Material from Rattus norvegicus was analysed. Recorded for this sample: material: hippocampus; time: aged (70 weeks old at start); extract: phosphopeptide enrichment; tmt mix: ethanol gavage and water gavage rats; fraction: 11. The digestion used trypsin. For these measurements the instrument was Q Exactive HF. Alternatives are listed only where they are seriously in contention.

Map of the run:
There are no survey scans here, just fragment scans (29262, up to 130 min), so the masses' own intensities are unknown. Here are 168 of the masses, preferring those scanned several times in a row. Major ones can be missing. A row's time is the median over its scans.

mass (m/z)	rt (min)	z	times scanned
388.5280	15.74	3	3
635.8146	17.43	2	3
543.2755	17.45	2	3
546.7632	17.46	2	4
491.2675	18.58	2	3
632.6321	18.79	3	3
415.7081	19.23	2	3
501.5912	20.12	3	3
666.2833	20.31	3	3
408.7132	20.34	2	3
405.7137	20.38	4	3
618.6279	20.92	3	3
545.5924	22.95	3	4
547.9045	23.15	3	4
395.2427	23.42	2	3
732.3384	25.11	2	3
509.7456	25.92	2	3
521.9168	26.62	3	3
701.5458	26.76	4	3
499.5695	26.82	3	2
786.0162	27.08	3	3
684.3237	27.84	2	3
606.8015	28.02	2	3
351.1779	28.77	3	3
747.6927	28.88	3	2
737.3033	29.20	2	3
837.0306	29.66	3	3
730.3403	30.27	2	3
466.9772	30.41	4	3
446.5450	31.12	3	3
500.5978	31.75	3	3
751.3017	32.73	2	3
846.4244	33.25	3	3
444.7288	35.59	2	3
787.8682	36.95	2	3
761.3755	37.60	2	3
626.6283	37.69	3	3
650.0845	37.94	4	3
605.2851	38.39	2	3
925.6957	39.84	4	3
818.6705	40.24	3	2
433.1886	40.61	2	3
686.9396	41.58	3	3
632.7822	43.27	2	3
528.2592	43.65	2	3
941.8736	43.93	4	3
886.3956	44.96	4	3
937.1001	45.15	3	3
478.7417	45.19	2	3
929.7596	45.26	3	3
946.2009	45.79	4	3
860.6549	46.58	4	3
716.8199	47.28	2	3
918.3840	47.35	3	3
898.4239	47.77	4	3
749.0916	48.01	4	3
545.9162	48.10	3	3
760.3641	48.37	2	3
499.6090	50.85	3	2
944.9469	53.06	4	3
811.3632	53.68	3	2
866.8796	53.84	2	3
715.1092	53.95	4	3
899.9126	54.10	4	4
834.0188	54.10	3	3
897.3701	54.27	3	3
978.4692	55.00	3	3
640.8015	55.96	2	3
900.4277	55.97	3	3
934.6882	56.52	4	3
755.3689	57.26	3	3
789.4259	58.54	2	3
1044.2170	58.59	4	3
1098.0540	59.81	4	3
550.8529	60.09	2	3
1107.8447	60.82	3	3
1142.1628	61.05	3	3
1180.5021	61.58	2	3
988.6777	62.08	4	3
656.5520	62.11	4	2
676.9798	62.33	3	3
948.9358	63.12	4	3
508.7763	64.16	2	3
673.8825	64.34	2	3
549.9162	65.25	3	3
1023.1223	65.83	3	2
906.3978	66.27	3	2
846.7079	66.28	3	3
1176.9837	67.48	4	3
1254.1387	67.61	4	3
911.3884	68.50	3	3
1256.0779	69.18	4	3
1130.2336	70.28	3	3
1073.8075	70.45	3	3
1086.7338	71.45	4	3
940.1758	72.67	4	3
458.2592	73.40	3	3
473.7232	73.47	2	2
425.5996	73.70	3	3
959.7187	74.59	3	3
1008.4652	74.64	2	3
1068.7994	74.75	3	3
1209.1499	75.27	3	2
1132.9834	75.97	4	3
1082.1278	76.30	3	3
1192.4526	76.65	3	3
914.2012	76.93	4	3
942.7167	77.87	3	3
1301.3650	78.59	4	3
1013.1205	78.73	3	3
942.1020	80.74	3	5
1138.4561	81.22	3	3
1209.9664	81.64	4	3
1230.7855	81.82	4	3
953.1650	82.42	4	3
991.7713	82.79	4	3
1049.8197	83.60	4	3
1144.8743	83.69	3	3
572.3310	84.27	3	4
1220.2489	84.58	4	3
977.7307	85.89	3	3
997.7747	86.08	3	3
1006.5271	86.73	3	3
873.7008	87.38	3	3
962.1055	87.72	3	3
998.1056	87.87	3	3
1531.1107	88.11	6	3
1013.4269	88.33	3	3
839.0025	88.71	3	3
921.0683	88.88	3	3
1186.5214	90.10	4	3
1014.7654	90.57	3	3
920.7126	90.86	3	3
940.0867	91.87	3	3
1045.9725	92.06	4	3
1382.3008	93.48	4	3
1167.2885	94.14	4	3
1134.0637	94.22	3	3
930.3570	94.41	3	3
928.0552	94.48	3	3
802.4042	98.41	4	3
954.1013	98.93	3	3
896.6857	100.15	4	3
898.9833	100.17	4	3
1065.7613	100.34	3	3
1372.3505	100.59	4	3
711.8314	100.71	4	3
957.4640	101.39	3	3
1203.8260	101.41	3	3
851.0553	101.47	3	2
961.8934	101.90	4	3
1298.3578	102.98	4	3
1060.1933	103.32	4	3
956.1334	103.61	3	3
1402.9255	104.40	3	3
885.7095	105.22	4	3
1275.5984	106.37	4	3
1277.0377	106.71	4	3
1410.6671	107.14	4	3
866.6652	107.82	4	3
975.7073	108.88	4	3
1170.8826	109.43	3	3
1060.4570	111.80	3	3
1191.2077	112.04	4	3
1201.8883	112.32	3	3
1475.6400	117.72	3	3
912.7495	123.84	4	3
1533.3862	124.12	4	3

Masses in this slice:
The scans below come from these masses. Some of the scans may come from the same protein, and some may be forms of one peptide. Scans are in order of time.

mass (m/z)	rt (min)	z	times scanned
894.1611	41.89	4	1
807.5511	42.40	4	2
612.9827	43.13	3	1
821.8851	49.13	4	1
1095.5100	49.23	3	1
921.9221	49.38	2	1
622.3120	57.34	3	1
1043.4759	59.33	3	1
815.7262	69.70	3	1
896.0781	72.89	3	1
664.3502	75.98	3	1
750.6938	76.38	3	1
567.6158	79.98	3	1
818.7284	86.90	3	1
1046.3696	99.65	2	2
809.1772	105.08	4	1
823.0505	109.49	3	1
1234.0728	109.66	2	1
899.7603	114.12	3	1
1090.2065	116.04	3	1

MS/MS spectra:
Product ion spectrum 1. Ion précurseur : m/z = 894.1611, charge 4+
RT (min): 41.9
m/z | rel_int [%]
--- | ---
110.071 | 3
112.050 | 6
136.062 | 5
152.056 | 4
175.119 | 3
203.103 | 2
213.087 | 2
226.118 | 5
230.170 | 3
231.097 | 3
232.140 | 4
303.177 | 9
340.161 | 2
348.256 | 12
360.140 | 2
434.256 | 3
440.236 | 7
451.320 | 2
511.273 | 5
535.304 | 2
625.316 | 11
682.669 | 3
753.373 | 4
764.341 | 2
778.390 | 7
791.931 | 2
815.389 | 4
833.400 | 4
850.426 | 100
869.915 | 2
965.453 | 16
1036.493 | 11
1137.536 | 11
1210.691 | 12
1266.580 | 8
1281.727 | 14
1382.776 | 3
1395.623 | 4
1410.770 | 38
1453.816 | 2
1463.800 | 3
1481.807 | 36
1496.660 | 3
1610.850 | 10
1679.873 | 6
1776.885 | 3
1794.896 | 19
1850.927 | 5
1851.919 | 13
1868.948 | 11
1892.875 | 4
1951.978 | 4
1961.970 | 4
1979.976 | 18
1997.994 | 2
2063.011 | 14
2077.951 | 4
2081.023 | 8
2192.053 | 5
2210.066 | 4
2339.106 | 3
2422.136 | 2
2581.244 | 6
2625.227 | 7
Explained peaks: 175.119 y1 | 232.140 y2 | 303.177 y3 | 440.236 y4 | 511.273 y5 | 625.316 y6 | 753.373 y7 | 850.426 y8 | 965.453 y9 | 1036.493 y10 | 1137.536 y11 | 1266.580 y12 | 1395.623 y13 | 1496.660 y14 | 434.256 b1 | 535.304 b2 | 778.390 b4 | 1210.691 b5 | 1281.727 b6 | 1410.770 b7 | 1481.807 b8 | 1610.850 b9 | 1892.875 b11 | 2077.951 b13 | 833.400 y8-NH3 | 1463.800 b8-H2O | 1679.873 b10-H3PO4 | 1794.896 b11-H3PO4 | 1851.919 b12-H3PO4 | 1979.976 b13-H3PO4 | 2081.023 b14-H3PO4 | 2210.066 b15-H3PO4 | 2339.106 b16-H3PO4 | 1382.776 a7 | 1453.816 a8 | 203.103 TE-CO internal | 213.087 DP internal | 226.118 PQ internal | 231.097 TE internal | 340.161 PQN internal | 360.140 TEE internal | 110.071 imm H
Suggested sequence: (tmtpro)-ETQDK(tmtpro)AEAES(ph)DGQTEETADPQNAHAGR
Probability: 0.98
From: Eukaryotic translation initiation factor 4 gamma, 3 (Eif4g3, A0A8I6A378)

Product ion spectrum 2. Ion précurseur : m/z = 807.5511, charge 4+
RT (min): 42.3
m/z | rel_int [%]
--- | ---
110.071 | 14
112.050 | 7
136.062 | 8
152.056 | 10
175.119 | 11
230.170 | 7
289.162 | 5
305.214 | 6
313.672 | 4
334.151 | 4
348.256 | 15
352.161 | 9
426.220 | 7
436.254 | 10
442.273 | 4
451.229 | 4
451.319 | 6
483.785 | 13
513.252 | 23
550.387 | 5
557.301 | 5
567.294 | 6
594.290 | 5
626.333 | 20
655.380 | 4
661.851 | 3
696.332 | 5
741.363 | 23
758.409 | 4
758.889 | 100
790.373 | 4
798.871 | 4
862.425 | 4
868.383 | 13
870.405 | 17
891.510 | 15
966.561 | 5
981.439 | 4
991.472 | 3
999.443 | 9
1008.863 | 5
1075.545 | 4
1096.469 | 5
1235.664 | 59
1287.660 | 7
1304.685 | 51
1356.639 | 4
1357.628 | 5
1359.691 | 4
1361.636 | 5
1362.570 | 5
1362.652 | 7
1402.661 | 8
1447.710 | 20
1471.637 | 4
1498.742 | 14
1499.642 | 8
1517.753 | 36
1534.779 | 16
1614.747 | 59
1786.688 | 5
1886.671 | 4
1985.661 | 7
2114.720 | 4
Explained peaks: 175.119 y1 | 289.162 y2 | 426.220 y3 | 513.252 y4 | 626.333 y5 | 313.672 y5(2+) | 741.363 y6 | 870.405 y7 | 999.443 y8 | 2114.720 b15 | 981.439 y8-H2O | 1096.469 y9-NH3 | 110.071 imm H | 305.214 whole tag
Suggested sequence: (tmtpro)-M(ox)EGNGNGHEHC(cam)S(ph)DC(cam)ENEEDISHNR
Probability: 0.85
Not ruled out: anything else (confidence 0.15)
From: Glycylpeptide N-tetradecanoyltransferase 1 (Nmt1, Q8K1Q0)

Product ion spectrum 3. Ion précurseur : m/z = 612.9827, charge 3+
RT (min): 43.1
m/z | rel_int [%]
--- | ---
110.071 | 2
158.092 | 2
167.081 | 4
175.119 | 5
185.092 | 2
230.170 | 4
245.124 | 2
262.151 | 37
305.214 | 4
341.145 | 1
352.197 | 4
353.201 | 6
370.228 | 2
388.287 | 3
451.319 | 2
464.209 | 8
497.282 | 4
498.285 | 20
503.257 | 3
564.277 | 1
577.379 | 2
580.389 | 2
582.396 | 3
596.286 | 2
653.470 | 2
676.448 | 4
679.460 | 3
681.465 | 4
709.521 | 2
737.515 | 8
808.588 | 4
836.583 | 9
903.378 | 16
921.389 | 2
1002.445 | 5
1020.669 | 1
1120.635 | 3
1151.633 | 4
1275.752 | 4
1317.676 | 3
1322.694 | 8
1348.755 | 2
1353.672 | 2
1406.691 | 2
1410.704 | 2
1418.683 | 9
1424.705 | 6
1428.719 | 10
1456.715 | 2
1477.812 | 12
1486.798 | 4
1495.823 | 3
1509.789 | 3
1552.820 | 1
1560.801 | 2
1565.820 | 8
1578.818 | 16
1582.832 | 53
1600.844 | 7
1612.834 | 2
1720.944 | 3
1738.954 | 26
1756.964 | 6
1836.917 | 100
Explained peaks: 175.119 y1 | 262.151 y2 | 464.209 y4 | 737.515 b1 | 836.583 b2 | 1020.669 b4 | 158.092 y1-NH3 | 245.124 y2-NH3 | 903.378 y9-H3PO4 | 1002.445 y10-H3PO4 | 1275.752 b7-H3PO4 | 1477.812 b9-H3PO4 | 709.521 a1 | 808.588 a2 | 305.214 whole tag
Suggested sequence: (tmtpro)-K(tmtpro)VPSAS(ph)DSDSR
Probability: 0.95
From: Hepatoma-derived growth factor-related protein 2 (Hdgfl2, Q925G1)

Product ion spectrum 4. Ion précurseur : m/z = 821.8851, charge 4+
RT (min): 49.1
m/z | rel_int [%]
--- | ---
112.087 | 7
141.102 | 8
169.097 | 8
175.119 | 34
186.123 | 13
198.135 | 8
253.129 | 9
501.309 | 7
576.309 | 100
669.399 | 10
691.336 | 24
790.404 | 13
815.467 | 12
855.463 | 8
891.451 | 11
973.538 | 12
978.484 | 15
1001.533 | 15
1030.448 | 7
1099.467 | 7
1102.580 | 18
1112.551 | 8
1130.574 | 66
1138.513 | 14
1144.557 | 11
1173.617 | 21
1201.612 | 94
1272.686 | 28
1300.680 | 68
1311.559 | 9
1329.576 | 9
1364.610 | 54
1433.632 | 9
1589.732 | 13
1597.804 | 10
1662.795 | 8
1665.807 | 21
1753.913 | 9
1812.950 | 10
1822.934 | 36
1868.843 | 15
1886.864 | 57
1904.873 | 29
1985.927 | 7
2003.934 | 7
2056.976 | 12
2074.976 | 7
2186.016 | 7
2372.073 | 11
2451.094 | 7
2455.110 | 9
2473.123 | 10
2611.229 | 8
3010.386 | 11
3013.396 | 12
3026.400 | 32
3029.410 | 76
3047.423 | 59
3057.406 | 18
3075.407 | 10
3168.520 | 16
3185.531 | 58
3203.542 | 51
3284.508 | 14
Explained peaks: 175.119 y1 | 576.309 y6 | 691.336 y7 | 790.404 y8 | 891.451 y9 | 978.484 y10 | 1138.513 y11 | 1364.610 y13 | 815.467 b5 | 1001.533 b7 | 1130.574 b8 | 1201.612 b9 | 1300.680 b10 | 1597.804 b13 | 1753.913 b14 | 1433.632 y14-H3PO4 | 1589.732 y15-H3PO4 | 1886.864 y18-H3PO4 | 1985.927 y19-H3PO4 | 2056.976 y20-H3PO4 | 2186.016 y21-H3PO4 | 2372.073 y23-H3PO4 | 501.309 b2-NH3 | 669.399 b4-NH3 | 855.463 b6-NH3 | 1822.934 b15-H3PO4 | 2611.229 b22-H3PO4 | 973.538 a7 | 1102.580 a8 | 1173.617 a9 | 1272.686 a10 | 3284.508 p | 141.102 PA-CO internal | 169.097 PA internal | 112.087 imm R-NH3
Suggested sequence: (tmtpro)-RGPAEGEEAVPAERS(ph)PEC(cam)STVDGGSTVR
Probability: 0.99
From: Protein phosphatase 1 regulatory subunit (Ppp1r12c, A0A0G2K4R1)

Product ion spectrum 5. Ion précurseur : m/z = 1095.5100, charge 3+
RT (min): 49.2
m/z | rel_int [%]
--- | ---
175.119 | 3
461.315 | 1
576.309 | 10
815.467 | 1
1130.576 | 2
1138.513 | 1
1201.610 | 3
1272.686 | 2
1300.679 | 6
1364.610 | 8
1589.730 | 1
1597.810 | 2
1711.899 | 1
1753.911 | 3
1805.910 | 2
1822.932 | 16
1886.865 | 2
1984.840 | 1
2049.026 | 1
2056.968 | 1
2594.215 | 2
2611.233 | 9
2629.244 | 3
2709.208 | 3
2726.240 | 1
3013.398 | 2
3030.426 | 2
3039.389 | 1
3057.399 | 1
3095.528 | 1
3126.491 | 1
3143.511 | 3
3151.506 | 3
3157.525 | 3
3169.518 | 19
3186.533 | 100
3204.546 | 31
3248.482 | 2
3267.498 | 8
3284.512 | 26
The same neutral mass as scan 4, at another charge and at about the same time. Shared peaks include scan 4's b9, b10, b13, b14, y1, y6, y11 and y13.
Explained peaks: 175.119 y1 | 576.309 y6 | 1138.513 y11 | 1364.610 y13 | 1984.840 y18 | 461.315 b1 | 815.467 b5 | 1130.576 b8 | 1201.610 b9 | 1300.679 b10 | 1597.810 b13 | 1753.911 b14 | 2709.208 b22 | 1589.730 y15-H3PO4 | 1886.865 y18-H3PO4 | 2056.968 y20-H3PO4 | 2726.240 y27-H3PO4 | 1822.932 b15-H3PO4 | 2049.026 b17-H3PO4 | 2611.233 b22-H3PO4 | 1272.686 a10 | 3284.512 p
Suggested sequence: (tmtpro)-RGPAEGEEAVPAERS(ph)PEC(cam)STVDGGSTVR
Probability: 0.90
From: Protein phosphatase 1 regulatory subunit (Ppp1r12c, A0A0G2K4R1)

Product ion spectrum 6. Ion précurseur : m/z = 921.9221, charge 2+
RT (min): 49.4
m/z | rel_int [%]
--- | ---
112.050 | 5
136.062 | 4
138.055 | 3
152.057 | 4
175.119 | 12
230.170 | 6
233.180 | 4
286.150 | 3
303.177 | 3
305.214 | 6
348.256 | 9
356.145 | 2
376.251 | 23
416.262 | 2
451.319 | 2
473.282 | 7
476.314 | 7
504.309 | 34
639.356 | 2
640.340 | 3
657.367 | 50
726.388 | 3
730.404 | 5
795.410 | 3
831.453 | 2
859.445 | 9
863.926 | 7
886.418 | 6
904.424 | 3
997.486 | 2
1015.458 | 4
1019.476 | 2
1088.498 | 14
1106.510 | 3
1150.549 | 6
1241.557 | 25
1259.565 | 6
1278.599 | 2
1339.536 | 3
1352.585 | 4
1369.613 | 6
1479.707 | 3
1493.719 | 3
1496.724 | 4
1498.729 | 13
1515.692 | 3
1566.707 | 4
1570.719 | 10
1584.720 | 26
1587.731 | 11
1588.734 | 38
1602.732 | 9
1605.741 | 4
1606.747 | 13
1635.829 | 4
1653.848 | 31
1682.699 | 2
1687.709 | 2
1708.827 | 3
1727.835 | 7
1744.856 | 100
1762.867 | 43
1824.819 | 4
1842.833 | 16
Explained peaks: 175.119 y1 | 303.177 y2 | 416.262 y3 | 473.282 y4 | 657.367 y6 | 1339.536 y11 | 376.251 b1 | 504.309 b2 | 730.404 b4 | 859.445 b5 | 1019.476 b6 | 286.150 y2-NH3 | 639.356 y6-H2O | 640.340 y6-NH3 | 726.388 y7-H3PO4 | 886.418 y8-H3PO4 | 1015.458 y9-H3PO4 | 1241.557 y11-H3PO4 | 1369.613 y12-H3PO4 | 1088.498 b7-H3PO4 | 348.256 a1 | 476.314 a2 | 831.453 a5 | 1842.833 p | 356.145 PEE internal | 305.214 whole tag
Suggested sequence: (tmtpro)-AQPEEC(cam)S(ph)PSGLQR
Probability: 0.99
From: Voltage-gated inwardly rectifying potassium channel KCNH7 (Kcnh7, O54852)

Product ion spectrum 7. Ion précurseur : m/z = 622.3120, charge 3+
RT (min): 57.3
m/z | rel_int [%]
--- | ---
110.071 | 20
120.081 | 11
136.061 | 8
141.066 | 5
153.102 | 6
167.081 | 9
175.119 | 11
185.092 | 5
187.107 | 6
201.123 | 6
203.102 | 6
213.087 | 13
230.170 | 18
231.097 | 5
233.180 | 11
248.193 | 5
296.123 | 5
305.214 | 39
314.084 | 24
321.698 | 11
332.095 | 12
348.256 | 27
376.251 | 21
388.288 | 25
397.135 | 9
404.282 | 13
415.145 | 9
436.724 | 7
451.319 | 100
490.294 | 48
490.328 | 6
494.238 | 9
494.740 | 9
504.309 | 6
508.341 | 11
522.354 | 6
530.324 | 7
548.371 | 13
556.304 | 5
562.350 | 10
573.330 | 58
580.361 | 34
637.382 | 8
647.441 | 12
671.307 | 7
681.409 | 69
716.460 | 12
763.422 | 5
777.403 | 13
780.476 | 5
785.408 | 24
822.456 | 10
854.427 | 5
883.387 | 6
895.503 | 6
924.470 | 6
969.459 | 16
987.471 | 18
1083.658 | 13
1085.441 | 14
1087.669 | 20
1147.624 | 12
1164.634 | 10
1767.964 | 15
Explained peaks: 451.319 y1 | 580.361 y2 | 681.409 y3 | 780.476 y4 | 895.503 y5 | 376.251 b1 | 490.294 b2 | 671.307 b3 | 883.387 b5 | 1085.441 b7 | 562.350 y2-H2O | 573.330 b3-H3PO4 | 785.408 b5-H3PO4 | 987.471 b7-H3PO4 | 348.256 a1 | 185.092 PD-CO internal | 201.123 VT internal | 203.102 TE-CO internal | 213.087 PD internal | 231.097 TE internal | 415.145 PDSD internal | 305.214 whole tag
Suggested sequence: (tmtpro)-ANT(ph)PDSDVTEK(tmtpro)
Probability: 0.99
From: SWI/SNF-related matrix-associated actin-dependent regulator of chromatin subfamily A containing DEAD/H box 1 (Smarcad1, D3Z9Z9)

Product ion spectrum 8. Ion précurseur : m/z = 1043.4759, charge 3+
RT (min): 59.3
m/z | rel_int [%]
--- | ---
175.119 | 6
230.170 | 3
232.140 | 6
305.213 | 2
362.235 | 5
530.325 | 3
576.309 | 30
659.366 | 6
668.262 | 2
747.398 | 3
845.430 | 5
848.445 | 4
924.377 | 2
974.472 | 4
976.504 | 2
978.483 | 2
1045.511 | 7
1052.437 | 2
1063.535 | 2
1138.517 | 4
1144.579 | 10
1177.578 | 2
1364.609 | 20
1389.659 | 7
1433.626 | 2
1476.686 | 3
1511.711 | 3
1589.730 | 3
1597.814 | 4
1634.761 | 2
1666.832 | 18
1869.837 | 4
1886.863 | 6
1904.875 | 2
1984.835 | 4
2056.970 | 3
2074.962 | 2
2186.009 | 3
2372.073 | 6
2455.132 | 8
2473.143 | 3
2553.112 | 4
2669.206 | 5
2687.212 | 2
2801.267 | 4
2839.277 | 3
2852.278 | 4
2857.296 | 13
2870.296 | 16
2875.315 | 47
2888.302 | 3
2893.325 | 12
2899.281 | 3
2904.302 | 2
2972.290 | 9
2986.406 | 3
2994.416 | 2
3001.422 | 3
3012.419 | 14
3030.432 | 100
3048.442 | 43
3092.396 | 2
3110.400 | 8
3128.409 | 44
Compared with scan 5, the neutral mass is about 156.10 Da lighter. Shared peaks include scan 5's y1, y6, y11, y13 and y18. Shifted by that mass: scan 5's b5 to 659.366 (b4 here), b8 to 974.472 (b7 here), b9 to 1045.511 (b8 here), b10 to 1144.579 (b9 here), b14 to 1597.814 (b13 here).
Explained peaks: 175.119 y1 | 576.309 y6 | 978.483 y10 | 1138.517 y11 | 1364.609 y13 | 1984.835 y18 | 362.235 b1 | 530.325 b3 | 659.366 b4 | 845.430 b6 | 974.472 b7 | 1045.511 b8 | 1144.579 b9 | 1597.814 b13 | 2553.112 b21 | 1433.626 y14-H3PO4 | 1589.730 y15-H3PO4 | 1886.863 y18-H3PO4 | 2056.970 y20-H3PO4 | 2186.009 y21-H3PO4 | 2372.073 y23-H3PO4 | 2669.206 y26-H3PO4 | 1666.832 b14-H3PO4 | 2455.132 b21-H3PO4 | 3128.409 p | 305.213 whole tag
Suggested sequence: (tmtpro)-GPAEGEEAVPAERS(ph)PEC(cam)STVDGGSTVR
Probability: 0.99
From: Protein phosphatase 1 regulatory subunit (Ppp1r12c, A0A0G2K4R1)

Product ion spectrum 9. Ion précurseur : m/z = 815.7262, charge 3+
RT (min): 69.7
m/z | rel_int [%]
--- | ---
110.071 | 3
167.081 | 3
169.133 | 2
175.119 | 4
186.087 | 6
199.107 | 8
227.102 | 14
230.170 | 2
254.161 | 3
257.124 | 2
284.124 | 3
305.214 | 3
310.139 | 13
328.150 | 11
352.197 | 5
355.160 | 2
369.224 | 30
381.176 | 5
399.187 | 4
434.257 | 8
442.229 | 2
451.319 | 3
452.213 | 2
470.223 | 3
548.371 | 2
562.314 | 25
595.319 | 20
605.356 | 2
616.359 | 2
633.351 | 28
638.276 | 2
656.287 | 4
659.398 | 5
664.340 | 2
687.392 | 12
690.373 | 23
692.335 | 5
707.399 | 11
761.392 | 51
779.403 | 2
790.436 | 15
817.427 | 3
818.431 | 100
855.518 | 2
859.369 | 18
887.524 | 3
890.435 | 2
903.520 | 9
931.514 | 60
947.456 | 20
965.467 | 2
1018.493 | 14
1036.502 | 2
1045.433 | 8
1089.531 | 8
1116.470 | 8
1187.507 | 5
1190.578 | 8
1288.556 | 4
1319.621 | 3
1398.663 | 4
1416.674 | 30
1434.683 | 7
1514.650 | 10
Explained peaks: 175.119 y1 | 369.224 y3 | 595.319 y5 | 859.369 y7 | 1045.433 y9 | 1116.470 y10 | 1187.507 y11 | 1288.556 y12 | 1514.650 y14 | 434.257 b1 | 562.314 b2 | 633.351 b3 | 690.373 b4 | 818.431 b5 | 931.514 b6 | 254.161 y2-H2O | 352.197 y3-NH3 | 664.340 y6-H3PO4 | 761.392 y7-H3PO4 | 890.435 y8-H3PO4 | 947.456 y9-H3PO4 | 1018.493 y10-H3PO4 | 1089.531 y11-H3PO4 | 1190.578 y12-H3PO4 | 1319.621 y13-H3PO4 | 1416.674 y14-H3PO4 | 605.356 a3 | 790.436 a5 | 903.520 a6 | 186.087 GQ internal | 199.107 PE-CO internal | 227.102 PE internal | 257.124 QAG internal | 284.124 GEP internal | 310.139 PET-H2O internal | 328.150 PET internal | 355.160 AGEP internal | 399.187 PETA internal | 470.223 PETAA internal | 305.214 whole tag
Suggested sequence: (tmtpro)-EQAGQIPETAAGEPS(ph)PEPPR
Probability: 0.99
From: Eukaryotic translation initiation factor 4 gamma, 3 (Eif4g3, A0A8I6A378)

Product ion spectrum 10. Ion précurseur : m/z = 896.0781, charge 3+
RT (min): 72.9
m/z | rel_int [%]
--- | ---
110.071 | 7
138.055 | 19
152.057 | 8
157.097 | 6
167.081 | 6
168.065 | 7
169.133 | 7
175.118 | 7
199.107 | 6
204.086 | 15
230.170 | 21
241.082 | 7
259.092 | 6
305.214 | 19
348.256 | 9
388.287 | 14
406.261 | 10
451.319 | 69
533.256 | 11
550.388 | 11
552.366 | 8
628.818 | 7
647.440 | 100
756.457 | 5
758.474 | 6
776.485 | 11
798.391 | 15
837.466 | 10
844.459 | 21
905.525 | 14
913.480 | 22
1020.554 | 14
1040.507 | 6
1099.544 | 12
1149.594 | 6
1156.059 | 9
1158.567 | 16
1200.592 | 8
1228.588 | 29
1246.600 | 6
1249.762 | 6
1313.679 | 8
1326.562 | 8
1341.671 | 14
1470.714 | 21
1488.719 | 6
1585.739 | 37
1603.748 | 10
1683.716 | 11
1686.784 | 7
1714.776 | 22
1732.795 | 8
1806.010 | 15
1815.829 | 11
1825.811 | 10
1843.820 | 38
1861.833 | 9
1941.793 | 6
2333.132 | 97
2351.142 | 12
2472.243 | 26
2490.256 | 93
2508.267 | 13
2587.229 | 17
Explained peaks: 451.319 y1 | 550.388 y2 | 647.440 y3 | 776.485 y4 | 905.525 y5 | 1020.554 y6 | 1149.594 y7 | 758.474 y4-H2O | 844.459 b6-H3PO4 | 1326.562 b10-H3PO4 | 1683.716 b13-H3PO4 | 1941.793 b15-H3PO4 | 348.256 a1 | 305.214 whole tag
Suggested sequence: (tmtpro)-AERGGS(ph)S(ph)GEELEDEEPVK(tmtpro)
Probability: 0.99
From: Hepatoma-derived growth factor-related protein 2 (Hdgfl2, Q925G1)

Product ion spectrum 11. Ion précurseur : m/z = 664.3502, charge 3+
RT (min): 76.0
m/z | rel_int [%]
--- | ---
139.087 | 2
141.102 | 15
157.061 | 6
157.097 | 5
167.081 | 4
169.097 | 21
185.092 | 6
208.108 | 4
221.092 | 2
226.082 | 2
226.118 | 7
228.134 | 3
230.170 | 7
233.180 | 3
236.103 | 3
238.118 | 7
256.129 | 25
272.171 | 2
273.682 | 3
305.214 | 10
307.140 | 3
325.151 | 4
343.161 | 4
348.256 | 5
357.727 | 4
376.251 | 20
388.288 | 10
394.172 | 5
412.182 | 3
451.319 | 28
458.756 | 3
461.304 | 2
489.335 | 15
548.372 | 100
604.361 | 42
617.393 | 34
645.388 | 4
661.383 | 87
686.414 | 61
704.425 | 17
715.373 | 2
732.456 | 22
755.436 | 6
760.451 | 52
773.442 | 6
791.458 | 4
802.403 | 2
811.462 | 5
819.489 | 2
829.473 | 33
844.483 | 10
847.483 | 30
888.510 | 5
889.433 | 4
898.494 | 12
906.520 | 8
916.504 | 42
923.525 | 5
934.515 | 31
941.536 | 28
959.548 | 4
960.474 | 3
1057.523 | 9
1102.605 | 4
Explained peaks: 451.319 y1 | 548.372 y2 | 715.373 y3 | 802.403 y4 | 889.433 y5 | 960.474 y6 | 1057.523 y7 | 376.251 b1 | 489.335 b2 | 604.361 b3 | 661.383 b4 | 760.451 b5 | 847.483 b6 | 934.515 b7 | 1102.605 b9 | 617.393 y3-H3PO4 | 704.425 y4-H3PO4 | 791.458 y5-H3PO4 | 959.548 y7-H3PO4 | 829.473 b6-H2O | 916.504 b7-H2O | 348.256 a1 | 732.456 a5 | 819.489 a6 | 906.520 a7 | 141.102 PA-CO internal | 157.097 GV internal | 167.081 SP-H2O internal | 169.097 PA internal | 185.092 SP internal | 238.118 SPA-H2O internal | 256.129 SPA internal | 343.161 SSPA internal | 305.214 whole tag
Suggested sequence: (tmtpro)-ALN(deam)GVSSPASSS(ph)PK(tmtpro)
Probability: 0.90
From: Protein phosphatase 1 regulatory subunit (Ppp1r12c, A0A0G2K4R1)

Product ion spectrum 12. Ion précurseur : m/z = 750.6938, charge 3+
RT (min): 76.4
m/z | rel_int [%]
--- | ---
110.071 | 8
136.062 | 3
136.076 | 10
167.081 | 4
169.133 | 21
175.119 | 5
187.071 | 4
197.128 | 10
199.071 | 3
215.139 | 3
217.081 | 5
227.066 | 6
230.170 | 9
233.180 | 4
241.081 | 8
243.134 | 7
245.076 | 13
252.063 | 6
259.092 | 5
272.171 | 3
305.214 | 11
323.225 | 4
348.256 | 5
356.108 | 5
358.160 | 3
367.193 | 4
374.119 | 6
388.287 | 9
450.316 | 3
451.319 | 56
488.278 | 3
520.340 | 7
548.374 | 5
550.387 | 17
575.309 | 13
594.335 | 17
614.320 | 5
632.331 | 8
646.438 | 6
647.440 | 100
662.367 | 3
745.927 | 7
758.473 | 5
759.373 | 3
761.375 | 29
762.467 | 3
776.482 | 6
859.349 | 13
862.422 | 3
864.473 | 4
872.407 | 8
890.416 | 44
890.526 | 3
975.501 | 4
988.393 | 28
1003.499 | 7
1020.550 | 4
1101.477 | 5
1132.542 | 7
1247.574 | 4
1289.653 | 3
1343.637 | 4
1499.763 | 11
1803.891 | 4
Relative to scan 10, this peptide measures about 436.15 Da lighter. The peaks in common include that scan's y1, y2, y3, y4 and y6.
Explained peaks: 451.319 y1 | 550.387 y2 | 647.440 y3 | 776.482 y4 | 1020.550 y6 | 859.349 b6 | 988.393 b7 | 1101.477 b8 | 758.473 y4-H2O | 488.278 b3-H3PO4 | 632.331 b5-H3PO4 | 761.375 b6-H3PO4 | 890.416 b7-H3PO4 | 1003.499 b8-H3PO4 | 1132.542 b9-H3PO4 | 1247.574 b10-H3PO4 | 169.133 PV-CO internal | 187.071 GE internal | 197.128 PV internal | 215.139 EL-CO internal | 217.081 ED-CO internal | 227.066 ED-H2O internal | 241.081 EE-H2O internal | 243.134 EL internal | 245.076 ED internal | 259.092 EE internal | 356.108 EDE-H2O internal | 358.160 LED internal | 374.119 EDE internal | 305.214 whole tag
Suggested sequence: (tmtpro)-GGS(ph)SGEELEDEEPVK(tmtpro)
Probability: 0.55
Not ruled out: (tmtpro)-GGSS(ph)GEELEDEEPVK(tmtpro) (confidence 0.40)
From: Hepatoma-derived growth factor-related protein 2 (Hdgfl2, Q925G1)

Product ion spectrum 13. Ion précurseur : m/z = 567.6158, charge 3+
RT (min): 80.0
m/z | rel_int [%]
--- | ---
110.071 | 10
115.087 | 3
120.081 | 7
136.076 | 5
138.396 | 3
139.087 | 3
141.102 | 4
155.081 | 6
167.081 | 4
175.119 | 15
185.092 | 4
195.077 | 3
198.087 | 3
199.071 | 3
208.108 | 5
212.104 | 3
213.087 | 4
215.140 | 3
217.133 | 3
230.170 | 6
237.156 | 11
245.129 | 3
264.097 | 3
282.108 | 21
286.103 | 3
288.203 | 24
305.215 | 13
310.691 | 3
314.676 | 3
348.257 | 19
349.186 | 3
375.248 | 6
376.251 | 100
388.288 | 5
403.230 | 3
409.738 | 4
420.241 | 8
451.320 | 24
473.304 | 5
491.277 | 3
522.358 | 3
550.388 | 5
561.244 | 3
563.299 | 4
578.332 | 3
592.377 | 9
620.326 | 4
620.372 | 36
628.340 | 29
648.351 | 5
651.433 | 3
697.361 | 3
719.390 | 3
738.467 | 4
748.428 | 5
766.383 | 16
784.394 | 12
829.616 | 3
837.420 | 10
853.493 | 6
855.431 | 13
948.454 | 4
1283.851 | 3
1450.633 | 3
Explained peaks: 175.119 y1 | 288.203 y2 | 403.230 y3 | 628.340 y5 | 314.676 y5(2+) | 376.251 b1 | 473.304 b2 | 620.372 b3 | 748.428 b4 | 697.361 y6-H3PO4 | 349.186 y6-H3PO4(2+) | 784.394 y7-H3PO4 | 855.431 y8-H3PO4 | 348.257 a1 | 592.377 a3 | 217.133 PF-CO internal | 245.129 PF internal | 120.081 imm F | 305.215 whole tag
Suggested sequence: (tmtpro)-APFQASS(ph)PQDLR
Probability: 0.98
From: Serine/threonine-protein kinase (Ulk1, D3ZMG0)

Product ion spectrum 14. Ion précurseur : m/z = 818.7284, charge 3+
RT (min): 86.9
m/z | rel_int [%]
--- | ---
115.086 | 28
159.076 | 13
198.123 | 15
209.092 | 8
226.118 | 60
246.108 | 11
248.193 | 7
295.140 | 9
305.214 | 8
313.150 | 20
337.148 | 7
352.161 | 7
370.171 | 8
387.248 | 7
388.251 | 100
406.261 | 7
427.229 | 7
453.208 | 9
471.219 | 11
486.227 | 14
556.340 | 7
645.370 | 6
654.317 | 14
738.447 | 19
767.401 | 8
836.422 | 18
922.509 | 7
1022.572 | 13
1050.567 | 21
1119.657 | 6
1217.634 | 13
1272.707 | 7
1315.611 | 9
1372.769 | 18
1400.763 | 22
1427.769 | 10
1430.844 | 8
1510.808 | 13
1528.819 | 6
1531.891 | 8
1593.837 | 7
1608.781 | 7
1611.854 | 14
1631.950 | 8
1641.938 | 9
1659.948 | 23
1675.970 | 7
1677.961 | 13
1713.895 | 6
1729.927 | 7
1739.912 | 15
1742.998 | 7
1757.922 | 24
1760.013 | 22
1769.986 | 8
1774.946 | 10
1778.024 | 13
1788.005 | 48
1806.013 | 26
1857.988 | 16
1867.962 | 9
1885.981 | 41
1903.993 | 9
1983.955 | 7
Explained peaks: 406.261 b1 | 305.214 whole tag
Suggested sequence: (tmtpro)-TEVVET(ph)TQVYTEEETRR
Probability: 0.15
Not ruled out: (tmtpro)-T(ph)RT(ph)PDEVLEAEAEPK(tmtpro) selected as M+1 (confidence 0.05); anything else (confidence 0.80)
From: Plectin (Plec, P30427), if the peptide is right

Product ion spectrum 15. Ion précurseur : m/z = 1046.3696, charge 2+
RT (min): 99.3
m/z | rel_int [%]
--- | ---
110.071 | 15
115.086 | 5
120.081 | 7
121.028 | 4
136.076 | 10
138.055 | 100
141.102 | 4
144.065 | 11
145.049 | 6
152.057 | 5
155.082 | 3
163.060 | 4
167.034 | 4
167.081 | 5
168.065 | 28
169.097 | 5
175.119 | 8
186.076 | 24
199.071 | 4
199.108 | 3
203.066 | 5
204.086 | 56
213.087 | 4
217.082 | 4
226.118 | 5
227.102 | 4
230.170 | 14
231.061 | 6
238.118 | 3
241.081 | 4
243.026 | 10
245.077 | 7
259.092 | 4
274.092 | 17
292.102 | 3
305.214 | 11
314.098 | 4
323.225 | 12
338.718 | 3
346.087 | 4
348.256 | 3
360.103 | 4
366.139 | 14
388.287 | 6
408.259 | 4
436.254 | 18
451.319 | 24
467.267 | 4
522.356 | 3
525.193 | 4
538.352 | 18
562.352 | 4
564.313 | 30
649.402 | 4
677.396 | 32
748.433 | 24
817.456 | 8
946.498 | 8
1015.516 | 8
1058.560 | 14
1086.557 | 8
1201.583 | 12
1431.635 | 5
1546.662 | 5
Explained peaks: 436.254 b1 | 564.313 b2 | 677.396 b3 | 748.433 b4 | 203.066 y2-H3PO4 | 817.456 b5-H3PO4 | 946.498 b6-H3PO4 | 408.259 a1 | 649.402 a3 | 305.214 whole tag
Suggested sequence: (tmtpro)-MQLAS(ph)ESADDDDEDS(ph)
Probability: 0.55
Not ruled out: (tmtpro)-MQLAS(ph)ES(ph)ADDDDEDS (confidence 0.30); (tmtpro)-MQLASES(ph)ADDDDEDS(ph) (confidence 0.15)
From: Hepatoma-derived growth factor-related protein 2 (Hdgfl2, Q925G1)

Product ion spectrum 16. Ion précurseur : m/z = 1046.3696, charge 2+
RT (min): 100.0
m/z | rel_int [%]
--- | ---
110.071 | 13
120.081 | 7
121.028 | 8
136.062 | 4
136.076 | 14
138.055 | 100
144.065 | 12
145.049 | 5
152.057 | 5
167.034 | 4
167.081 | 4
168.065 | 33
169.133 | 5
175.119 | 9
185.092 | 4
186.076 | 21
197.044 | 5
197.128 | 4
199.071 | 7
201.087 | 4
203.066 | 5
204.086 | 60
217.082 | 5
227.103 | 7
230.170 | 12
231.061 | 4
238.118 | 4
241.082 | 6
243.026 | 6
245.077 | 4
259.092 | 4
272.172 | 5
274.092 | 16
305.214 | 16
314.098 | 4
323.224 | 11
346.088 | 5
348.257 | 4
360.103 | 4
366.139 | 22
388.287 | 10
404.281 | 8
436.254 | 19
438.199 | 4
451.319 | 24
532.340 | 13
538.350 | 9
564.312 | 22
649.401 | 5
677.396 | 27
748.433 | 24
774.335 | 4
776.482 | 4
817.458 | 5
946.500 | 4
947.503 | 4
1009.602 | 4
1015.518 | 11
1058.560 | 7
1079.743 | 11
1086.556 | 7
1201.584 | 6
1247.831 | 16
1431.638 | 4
Explained peaks: 436.254 b1 | 564.312 b2 | 677.396 b3 | 748.433 b4 | 203.066 y2-H2O | 817.458 b5-H3PO4 | 946.500 b6-H3PO4 | 649.401 a3 | 305.214 whole tag | 947.503 b6-H3PO4 isotope
Suggested sequence: (tmtpro)-MQLAS(ph)ES(ph)ADDDDEDS
Probability: 0.45
Not ruled out: (tmtpro)-MQLAS(ph)ESADDDDEDS(ph) (confidence 0.30); (tmtpro)-MQLASES(ph)ADDDDEDS(ph) (confidence 0.15)
From: Hepatoma-derived growth factor-related protein 2 (Hdgfl2, Q925G1)

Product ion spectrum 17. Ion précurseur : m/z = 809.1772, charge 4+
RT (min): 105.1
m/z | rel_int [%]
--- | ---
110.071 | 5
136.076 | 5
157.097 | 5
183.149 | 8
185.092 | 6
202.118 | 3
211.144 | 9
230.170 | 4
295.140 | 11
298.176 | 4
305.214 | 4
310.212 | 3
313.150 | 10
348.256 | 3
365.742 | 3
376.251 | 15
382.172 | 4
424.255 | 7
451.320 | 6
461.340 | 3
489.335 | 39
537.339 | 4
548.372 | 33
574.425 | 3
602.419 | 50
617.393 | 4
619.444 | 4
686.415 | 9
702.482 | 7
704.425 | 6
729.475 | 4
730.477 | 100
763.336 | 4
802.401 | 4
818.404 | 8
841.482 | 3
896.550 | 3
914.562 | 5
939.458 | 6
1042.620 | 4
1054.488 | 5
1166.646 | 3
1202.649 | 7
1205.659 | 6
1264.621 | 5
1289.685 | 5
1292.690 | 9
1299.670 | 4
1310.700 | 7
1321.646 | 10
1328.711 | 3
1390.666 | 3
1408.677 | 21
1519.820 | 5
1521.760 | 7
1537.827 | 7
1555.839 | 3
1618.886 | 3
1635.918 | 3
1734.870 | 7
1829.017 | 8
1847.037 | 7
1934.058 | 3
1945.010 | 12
Explained peaks: 451.320 y1 | 548.372 y2 | 802.401 y4 | 939.458 y5 | 1054.488 y6 | 1264.621 y8 | 1321.646 y9 | 1408.677 y10 | 1521.760 y11 | 818.404 y12(2+) | 1734.870 y13 | 1945.010 y15 | 376.251 b1 | 489.335 b2 | 602.419 b3 | 730.477 b4 | 914.562 b6 | 1042.620 b7 | 1202.649 b8 | 1289.685 b9 | 617.393 y3-H3PO4 | 704.425 y4-H3PO4 | 841.482 y5-H3PO4 | 1166.646 y8-H3PO4 | 1310.700 y10-H3PO4 | 1390.666 y10-H2O | 1537.827 y12-H3PO4 | 1847.037 y15-H3PO4 | 1934.058 y16-H3PO4 | 896.550 b6-H2O | 348.256 a1 | 461.340 a2 | 574.425 a3 | 702.482 a4 | 157.097 PS-CO internal | 183.149 PL-CO internal | 185.092 PS internal | 211.144 PL internal | 295.140 QPS-H2O internal | 298.176 SPL internal | 310.212 PLV internal | 313.150 QPS internal | 424.255 PLVN internal | 537.339 PLVNI internal | 110.071 imm H | 305.214 whole tag
Suggested sequence: (tmtpro)-ALIQPSQC(cam)SPLVNISGPLDHSS(ph)PK(tmtpro)
Probability: 0.95
From: Voltage-gated inwardly rectifying potassium channel KCNH7 (Kcnh7, O54852)

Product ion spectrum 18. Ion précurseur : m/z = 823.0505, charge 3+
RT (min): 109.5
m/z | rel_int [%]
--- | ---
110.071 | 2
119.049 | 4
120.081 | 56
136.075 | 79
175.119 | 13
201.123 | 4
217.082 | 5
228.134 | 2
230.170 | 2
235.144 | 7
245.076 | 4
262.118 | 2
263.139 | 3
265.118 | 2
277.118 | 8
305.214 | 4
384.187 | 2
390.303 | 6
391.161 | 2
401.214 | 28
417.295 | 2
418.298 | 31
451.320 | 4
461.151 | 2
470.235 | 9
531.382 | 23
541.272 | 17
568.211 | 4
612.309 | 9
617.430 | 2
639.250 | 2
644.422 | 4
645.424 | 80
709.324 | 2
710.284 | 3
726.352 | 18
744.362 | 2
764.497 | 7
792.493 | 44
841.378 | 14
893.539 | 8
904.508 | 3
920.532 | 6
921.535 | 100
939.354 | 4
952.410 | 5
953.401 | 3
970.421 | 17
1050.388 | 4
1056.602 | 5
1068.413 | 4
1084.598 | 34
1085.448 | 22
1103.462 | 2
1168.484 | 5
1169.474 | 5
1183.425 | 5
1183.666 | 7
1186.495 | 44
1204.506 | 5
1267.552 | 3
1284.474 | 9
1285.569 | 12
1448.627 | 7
Explained peaks: 175.119 y1 | 401.214 y3 | 568.211 y4 | 639.250 y5 | 710.284 y6 | 939.354 y8 | 1183.425 y10 | 1284.474 y11 | 418.298 b1 | 531.382 b2 | 645.424 b3 | 792.493 b4 | 921.535 b5 | 1084.598 b6 | 1183.666 b7 | 384.187 y3-NH3 | 470.235 y4-H3PO4 | 541.272 y5-H3PO4 | 612.309 y6-H3PO4 | 726.352 y7-H3PO4 | 841.378 y8-H3PO4 | 970.421 y9-H3PO4 | 1050.388 y9-H2O | 1085.448 y10-H3PO4 | 1186.495 y11-H3PO4 | 1285.569 y12-H3PO4 | 1448.627 y13-H3PO4 | 904.508 b5-NH3 | 390.303 a1 | 617.430 a3 | 764.497 a4 | 893.539 a5 | 1056.602 a6 | 201.123 VT internal | 217.082 TD internal | 228.134 IN internal | 235.144 YV-CO internal | 245.076 DE internal | 262.118 NF internal | 263.139 YV internal | 277.118 FE internal | 391.161 NFE internal | 461.151 TDED internal | 120.081 imm F | 136.075 imm Y | 305.214 whole tag
Suggested sequence: (tmtpro)-IINFEYVTDEDNAAS(ph)PER
Probability: 0.99
From: Voltage-gated inwardly rectifying potassium channel KCNH7 (Kcnh7, O54852)

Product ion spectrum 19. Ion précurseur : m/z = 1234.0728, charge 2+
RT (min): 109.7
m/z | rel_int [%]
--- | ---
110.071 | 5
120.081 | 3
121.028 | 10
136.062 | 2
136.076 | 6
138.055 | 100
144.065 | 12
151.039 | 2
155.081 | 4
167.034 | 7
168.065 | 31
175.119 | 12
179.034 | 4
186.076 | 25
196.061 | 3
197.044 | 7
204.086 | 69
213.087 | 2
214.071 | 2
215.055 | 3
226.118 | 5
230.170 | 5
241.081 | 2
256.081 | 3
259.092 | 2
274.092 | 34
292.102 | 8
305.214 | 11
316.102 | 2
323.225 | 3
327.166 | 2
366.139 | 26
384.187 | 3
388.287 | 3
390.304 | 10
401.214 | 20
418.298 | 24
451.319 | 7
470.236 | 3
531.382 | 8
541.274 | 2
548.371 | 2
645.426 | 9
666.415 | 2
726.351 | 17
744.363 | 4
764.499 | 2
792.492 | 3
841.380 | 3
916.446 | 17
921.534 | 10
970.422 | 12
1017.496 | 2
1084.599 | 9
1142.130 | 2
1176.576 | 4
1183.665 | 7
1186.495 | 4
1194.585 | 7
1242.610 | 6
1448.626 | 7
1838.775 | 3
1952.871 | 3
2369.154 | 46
Same neutral mass as scan 18, at another charge and at about the same time. Recurring here: that scan's b2, b3, b4, b5, b6, b7, y1 and y3.
Explained peaks: 175.119 y1 | 401.214 y3 | 418.298 b1 | 531.382 b2 | 645.426 b3 | 792.492 b4 | 921.534 b5 | 1084.599 b6 | 1183.665 b7 | 384.187 y3-NH3 | 470.236 y4-H3PO4 | 541.274 y5-H3PO4 | 726.351 y7-H3PO4 | 841.380 y8-H3PO4 | 970.422 y9-H3PO4 | 1186.495 y11-H3PO4 | 1448.626 y13-H3PO4 | 1838.775 y16-H3PO4 | 390.304 a1 | 764.499 a4 | 120.081 imm F | 136.076 imm Y | 305.214 whole tag
Suggested sequence: (tmtpro)-IINFEYVTDEDNAAS(ph)PER
Probability: 0.99
From: Voltage-gated inwardly rectifying potassium channel KCNH7 (Kcnh7, O54852)

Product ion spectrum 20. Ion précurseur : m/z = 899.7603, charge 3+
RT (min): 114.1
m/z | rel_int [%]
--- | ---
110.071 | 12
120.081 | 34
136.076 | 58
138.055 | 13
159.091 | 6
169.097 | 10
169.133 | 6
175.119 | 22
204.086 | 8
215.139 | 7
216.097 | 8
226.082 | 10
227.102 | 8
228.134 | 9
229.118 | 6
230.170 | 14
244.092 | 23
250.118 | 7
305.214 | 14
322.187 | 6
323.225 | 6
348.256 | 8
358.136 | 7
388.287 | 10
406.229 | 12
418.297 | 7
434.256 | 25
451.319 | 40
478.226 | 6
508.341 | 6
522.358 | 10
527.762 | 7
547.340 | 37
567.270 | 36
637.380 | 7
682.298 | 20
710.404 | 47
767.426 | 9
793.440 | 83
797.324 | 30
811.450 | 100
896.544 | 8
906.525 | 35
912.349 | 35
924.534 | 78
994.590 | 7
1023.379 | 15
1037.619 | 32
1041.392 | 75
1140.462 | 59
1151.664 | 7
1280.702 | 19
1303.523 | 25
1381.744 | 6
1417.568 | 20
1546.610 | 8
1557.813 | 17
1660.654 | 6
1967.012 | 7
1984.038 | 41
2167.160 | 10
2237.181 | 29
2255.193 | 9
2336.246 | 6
Explained peaks: 175.119 y1 | 322.187 y2 | 567.270 y4 | 682.298 y5 | 797.324 y6 | 912.349 y7 | 1041.392 y8 | 1140.462 y9 | 1303.523 y10 | 1417.568 y11 | 1546.610 y12 | 1660.654 y13 | 434.256 b1 | 547.340 b2 | 710.404 b3 | 811.450 b4 | 924.534 b5 | 1037.619 b6 | 1151.664 b7 | 1280.702 b8 | 1557.813 b10 | 1023.379 y8-H2O | 793.440 b4-H2O | 906.525 b5-H2O | 896.544 a5 | 215.139 TL internal | 216.097 NE-CO internal | 226.082 NE-H2O internal | 228.134 LN internal | 229.118 VE internal | 244.092 NE internal | 358.136 NEN internal | 120.081 imm F | 136.076 imm Y | 305.214 whole tag
Suggested sequence: (tmtpro)-ELYTLLNENYVEDDDNMFR
Probability: 0.99
From: Glycylpeptide N-tetradecanoyltransferase 1 (Nmt1, Q8K1Q0)

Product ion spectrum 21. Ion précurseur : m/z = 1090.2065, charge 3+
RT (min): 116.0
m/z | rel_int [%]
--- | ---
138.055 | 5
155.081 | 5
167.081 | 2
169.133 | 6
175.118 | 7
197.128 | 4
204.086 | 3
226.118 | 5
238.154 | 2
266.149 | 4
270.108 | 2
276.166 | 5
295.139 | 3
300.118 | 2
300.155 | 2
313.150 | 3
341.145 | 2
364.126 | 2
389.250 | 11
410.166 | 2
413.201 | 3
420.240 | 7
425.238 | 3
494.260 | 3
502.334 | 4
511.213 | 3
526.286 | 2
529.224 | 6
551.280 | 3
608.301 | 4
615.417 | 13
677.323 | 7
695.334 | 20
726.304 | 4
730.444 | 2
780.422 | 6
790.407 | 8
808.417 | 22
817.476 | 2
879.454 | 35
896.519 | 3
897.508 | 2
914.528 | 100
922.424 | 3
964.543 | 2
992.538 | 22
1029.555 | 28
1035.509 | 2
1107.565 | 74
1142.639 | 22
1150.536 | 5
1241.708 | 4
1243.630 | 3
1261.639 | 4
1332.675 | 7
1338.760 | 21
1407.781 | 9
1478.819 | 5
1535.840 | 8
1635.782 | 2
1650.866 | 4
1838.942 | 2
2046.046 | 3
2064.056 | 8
Explained peaks: 175.118 y1 | 276.166 y2 | 389.250 y3 | 502.334 y4 | 615.417 y5 | 730.444 y6 | 817.476 y7 | 914.528 y8 | 1029.555 y9 | 1142.639 y10 | 1241.708 y11 | 1338.760 y12 | 420.240 b1 | 551.280 b2 | 608.301 b3 | 695.334 b4 | 808.417 b5 | 879.454 b6 | 992.538 b7 | 1107.565 b8 | 1261.639 b10 | 1332.675 b11 | 1635.782 b14 | 896.519 y8-H2O | 897.508 y8-NH3 | 1407.781 y13-H3PO4 | 1478.819 y14-H3PO4 | 1535.840 y15-H3PO4 | 1650.866 y16-H3PO4 | 1838.942 y18-H3PO4 | 2064.056 y21-H3PO4 | 677.323 b4-H2O | 790.407 b5-H2O | 1243.630 b10-H2O | 780.422 a5 | 964.543 a7 | 155.081 PG internal | 169.133 PV-CO internal | 197.128 PV internal | 226.118 PGA internal | 270.108 DPG internal | 300.118 DPS internal | 300.155 ALD internal | 313.150 PGAS internal | 341.145 DPGA internal | 364.126 S(ph)PV internal | 413.201 LDPS internal | 425.238 PVLD internal | 526.286 PSDLI internal | 529.224 PGASTD internal
Suggested sequence: (tmtpro)-DMGSIALDPGASTDGAS(ph)PVLDPSDLILTR
Probability: 0.99
From: GPN-loop GTPase (Gpn1, A0A8I6ATM7)

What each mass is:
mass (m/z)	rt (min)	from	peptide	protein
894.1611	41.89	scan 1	(tmtpro)-ETQDK(tmtpro)AEAES(ph)DGQTEETADPQNAHAGR	Eif4g3
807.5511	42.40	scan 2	(tmtpro)-M(ox)EGNGNGHEHC(cam)S(ph)DC(cam)ENEEDISHNR	Nmt1
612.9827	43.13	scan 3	(tmtpro)-K(tmtpro)VPSAS(ph)DSDSR	Hdgfl2
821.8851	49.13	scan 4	(tmtpro)-RGPAEGEEAVPAERS(ph)PEC(cam)STVDGGSTVR	Ppp1r12c
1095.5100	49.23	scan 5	(tmtpro)-RGPAEGEEAVPAERS(ph)PEC(cam)STVDGGSTVR	Ppp1r12c
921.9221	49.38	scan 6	(tmtpro)-AQPEEC(cam)S(ph)PSGLQR	Kcnh7
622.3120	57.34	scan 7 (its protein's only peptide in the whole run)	(tmtpro)-ANT(ph)PDSDVTEK(tmtpro)	Smarcad1 (rests on one peptide)
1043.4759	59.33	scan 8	(tmtpro)-GPAEGEEAVPAERS(ph)PEC(cam)STVDGGSTVR	Ppp1r12c
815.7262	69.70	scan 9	(tmtpro)-EQAGQIPETAAGEPS(ph)PEPPR	Eif4g3
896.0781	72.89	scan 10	(tmtpro)-AERGGS(ph)S(ph)GEELEDEEPVK(tmtpro)	Hdgfl2
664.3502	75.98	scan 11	(tmtpro)-ALN(deam)GVSSPASSS(ph)PK(tmtpro)	Ppp1r12c
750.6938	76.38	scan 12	(tmtpro)-GGS(ph)SGEELEDEEPVK(tmtpro) (site uncertain)	Hdgfl2
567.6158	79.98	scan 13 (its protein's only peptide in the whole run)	(tmtpro)-APFQASS(ph)PQDLR	Ulk1 (rests on one peptide)
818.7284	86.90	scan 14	(tmtpro)-TEVVET(ph)TQVYTEEETRR (only a guess)	Plec, if the peptide is right
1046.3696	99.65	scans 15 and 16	(tmtpro)-MQLAS(ph)ESADDDDEDS(ph) (site uncertain)	Hdgfl2
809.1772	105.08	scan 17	(tmtpro)-ALIQPSQC(cam)SPLVNISGPLDHSS(ph)PK(tmtpro)	Kcnh7
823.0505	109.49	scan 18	(tmtpro)-IINFEYVTDEDNAAS(ph)PER	Kcnh7
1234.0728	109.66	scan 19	(tmtpro)-IINFEYVTDEDNAAS(ph)PER	Kcnh7
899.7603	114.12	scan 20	(tmtpro)-ELYTLLNENYVEDDDNMFR	Nmt1
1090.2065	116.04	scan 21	(tmtpro)-DMGSIALDPGASTDGAS(ph)PVLDPSDLILTR	Gpn1

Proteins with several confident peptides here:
- Scans 1 and 9: 2 peptides of Eukaryotic translation initiation factor 4 gamma, 3 (Eif4g3, A0A8I6A378). These scans cover residues 436-455 and 653-679 of its 1769 residues.
- Scans 2 and 20: 2 peptides of Glycylpeptide N-tetradecanoyltransferase 1 (Nmt1, Q8K1Q0). These scans cover residues 20-43 and 171-189 of its 496 residues.
- Scans 3, 10, 12, 15 and 16: 4 peptides of Hepatoma-derived growth factor-related protein 2 (Hdgfl2, Q925G1). These scans cover residues 226-236, 361-378 and 655-669 of its 669 residues.
- Scans 4, 5, 8 and 11: 3 peptides of Protein phosphatase 1 regulatory subunit (Ppp1r12c, A0A0G2K4R1). These scans cover residues 397-410 and 635-662 of its 784 residues.
- Scans 6, 17, 18 and 19: 3 peptides of Voltage-gated inwardly rectifying potassium channel KCNH7 (Kcnh7, O54852). These scans cover residues 126-143, 218-241 and 1001-1013 of its 1195 residues.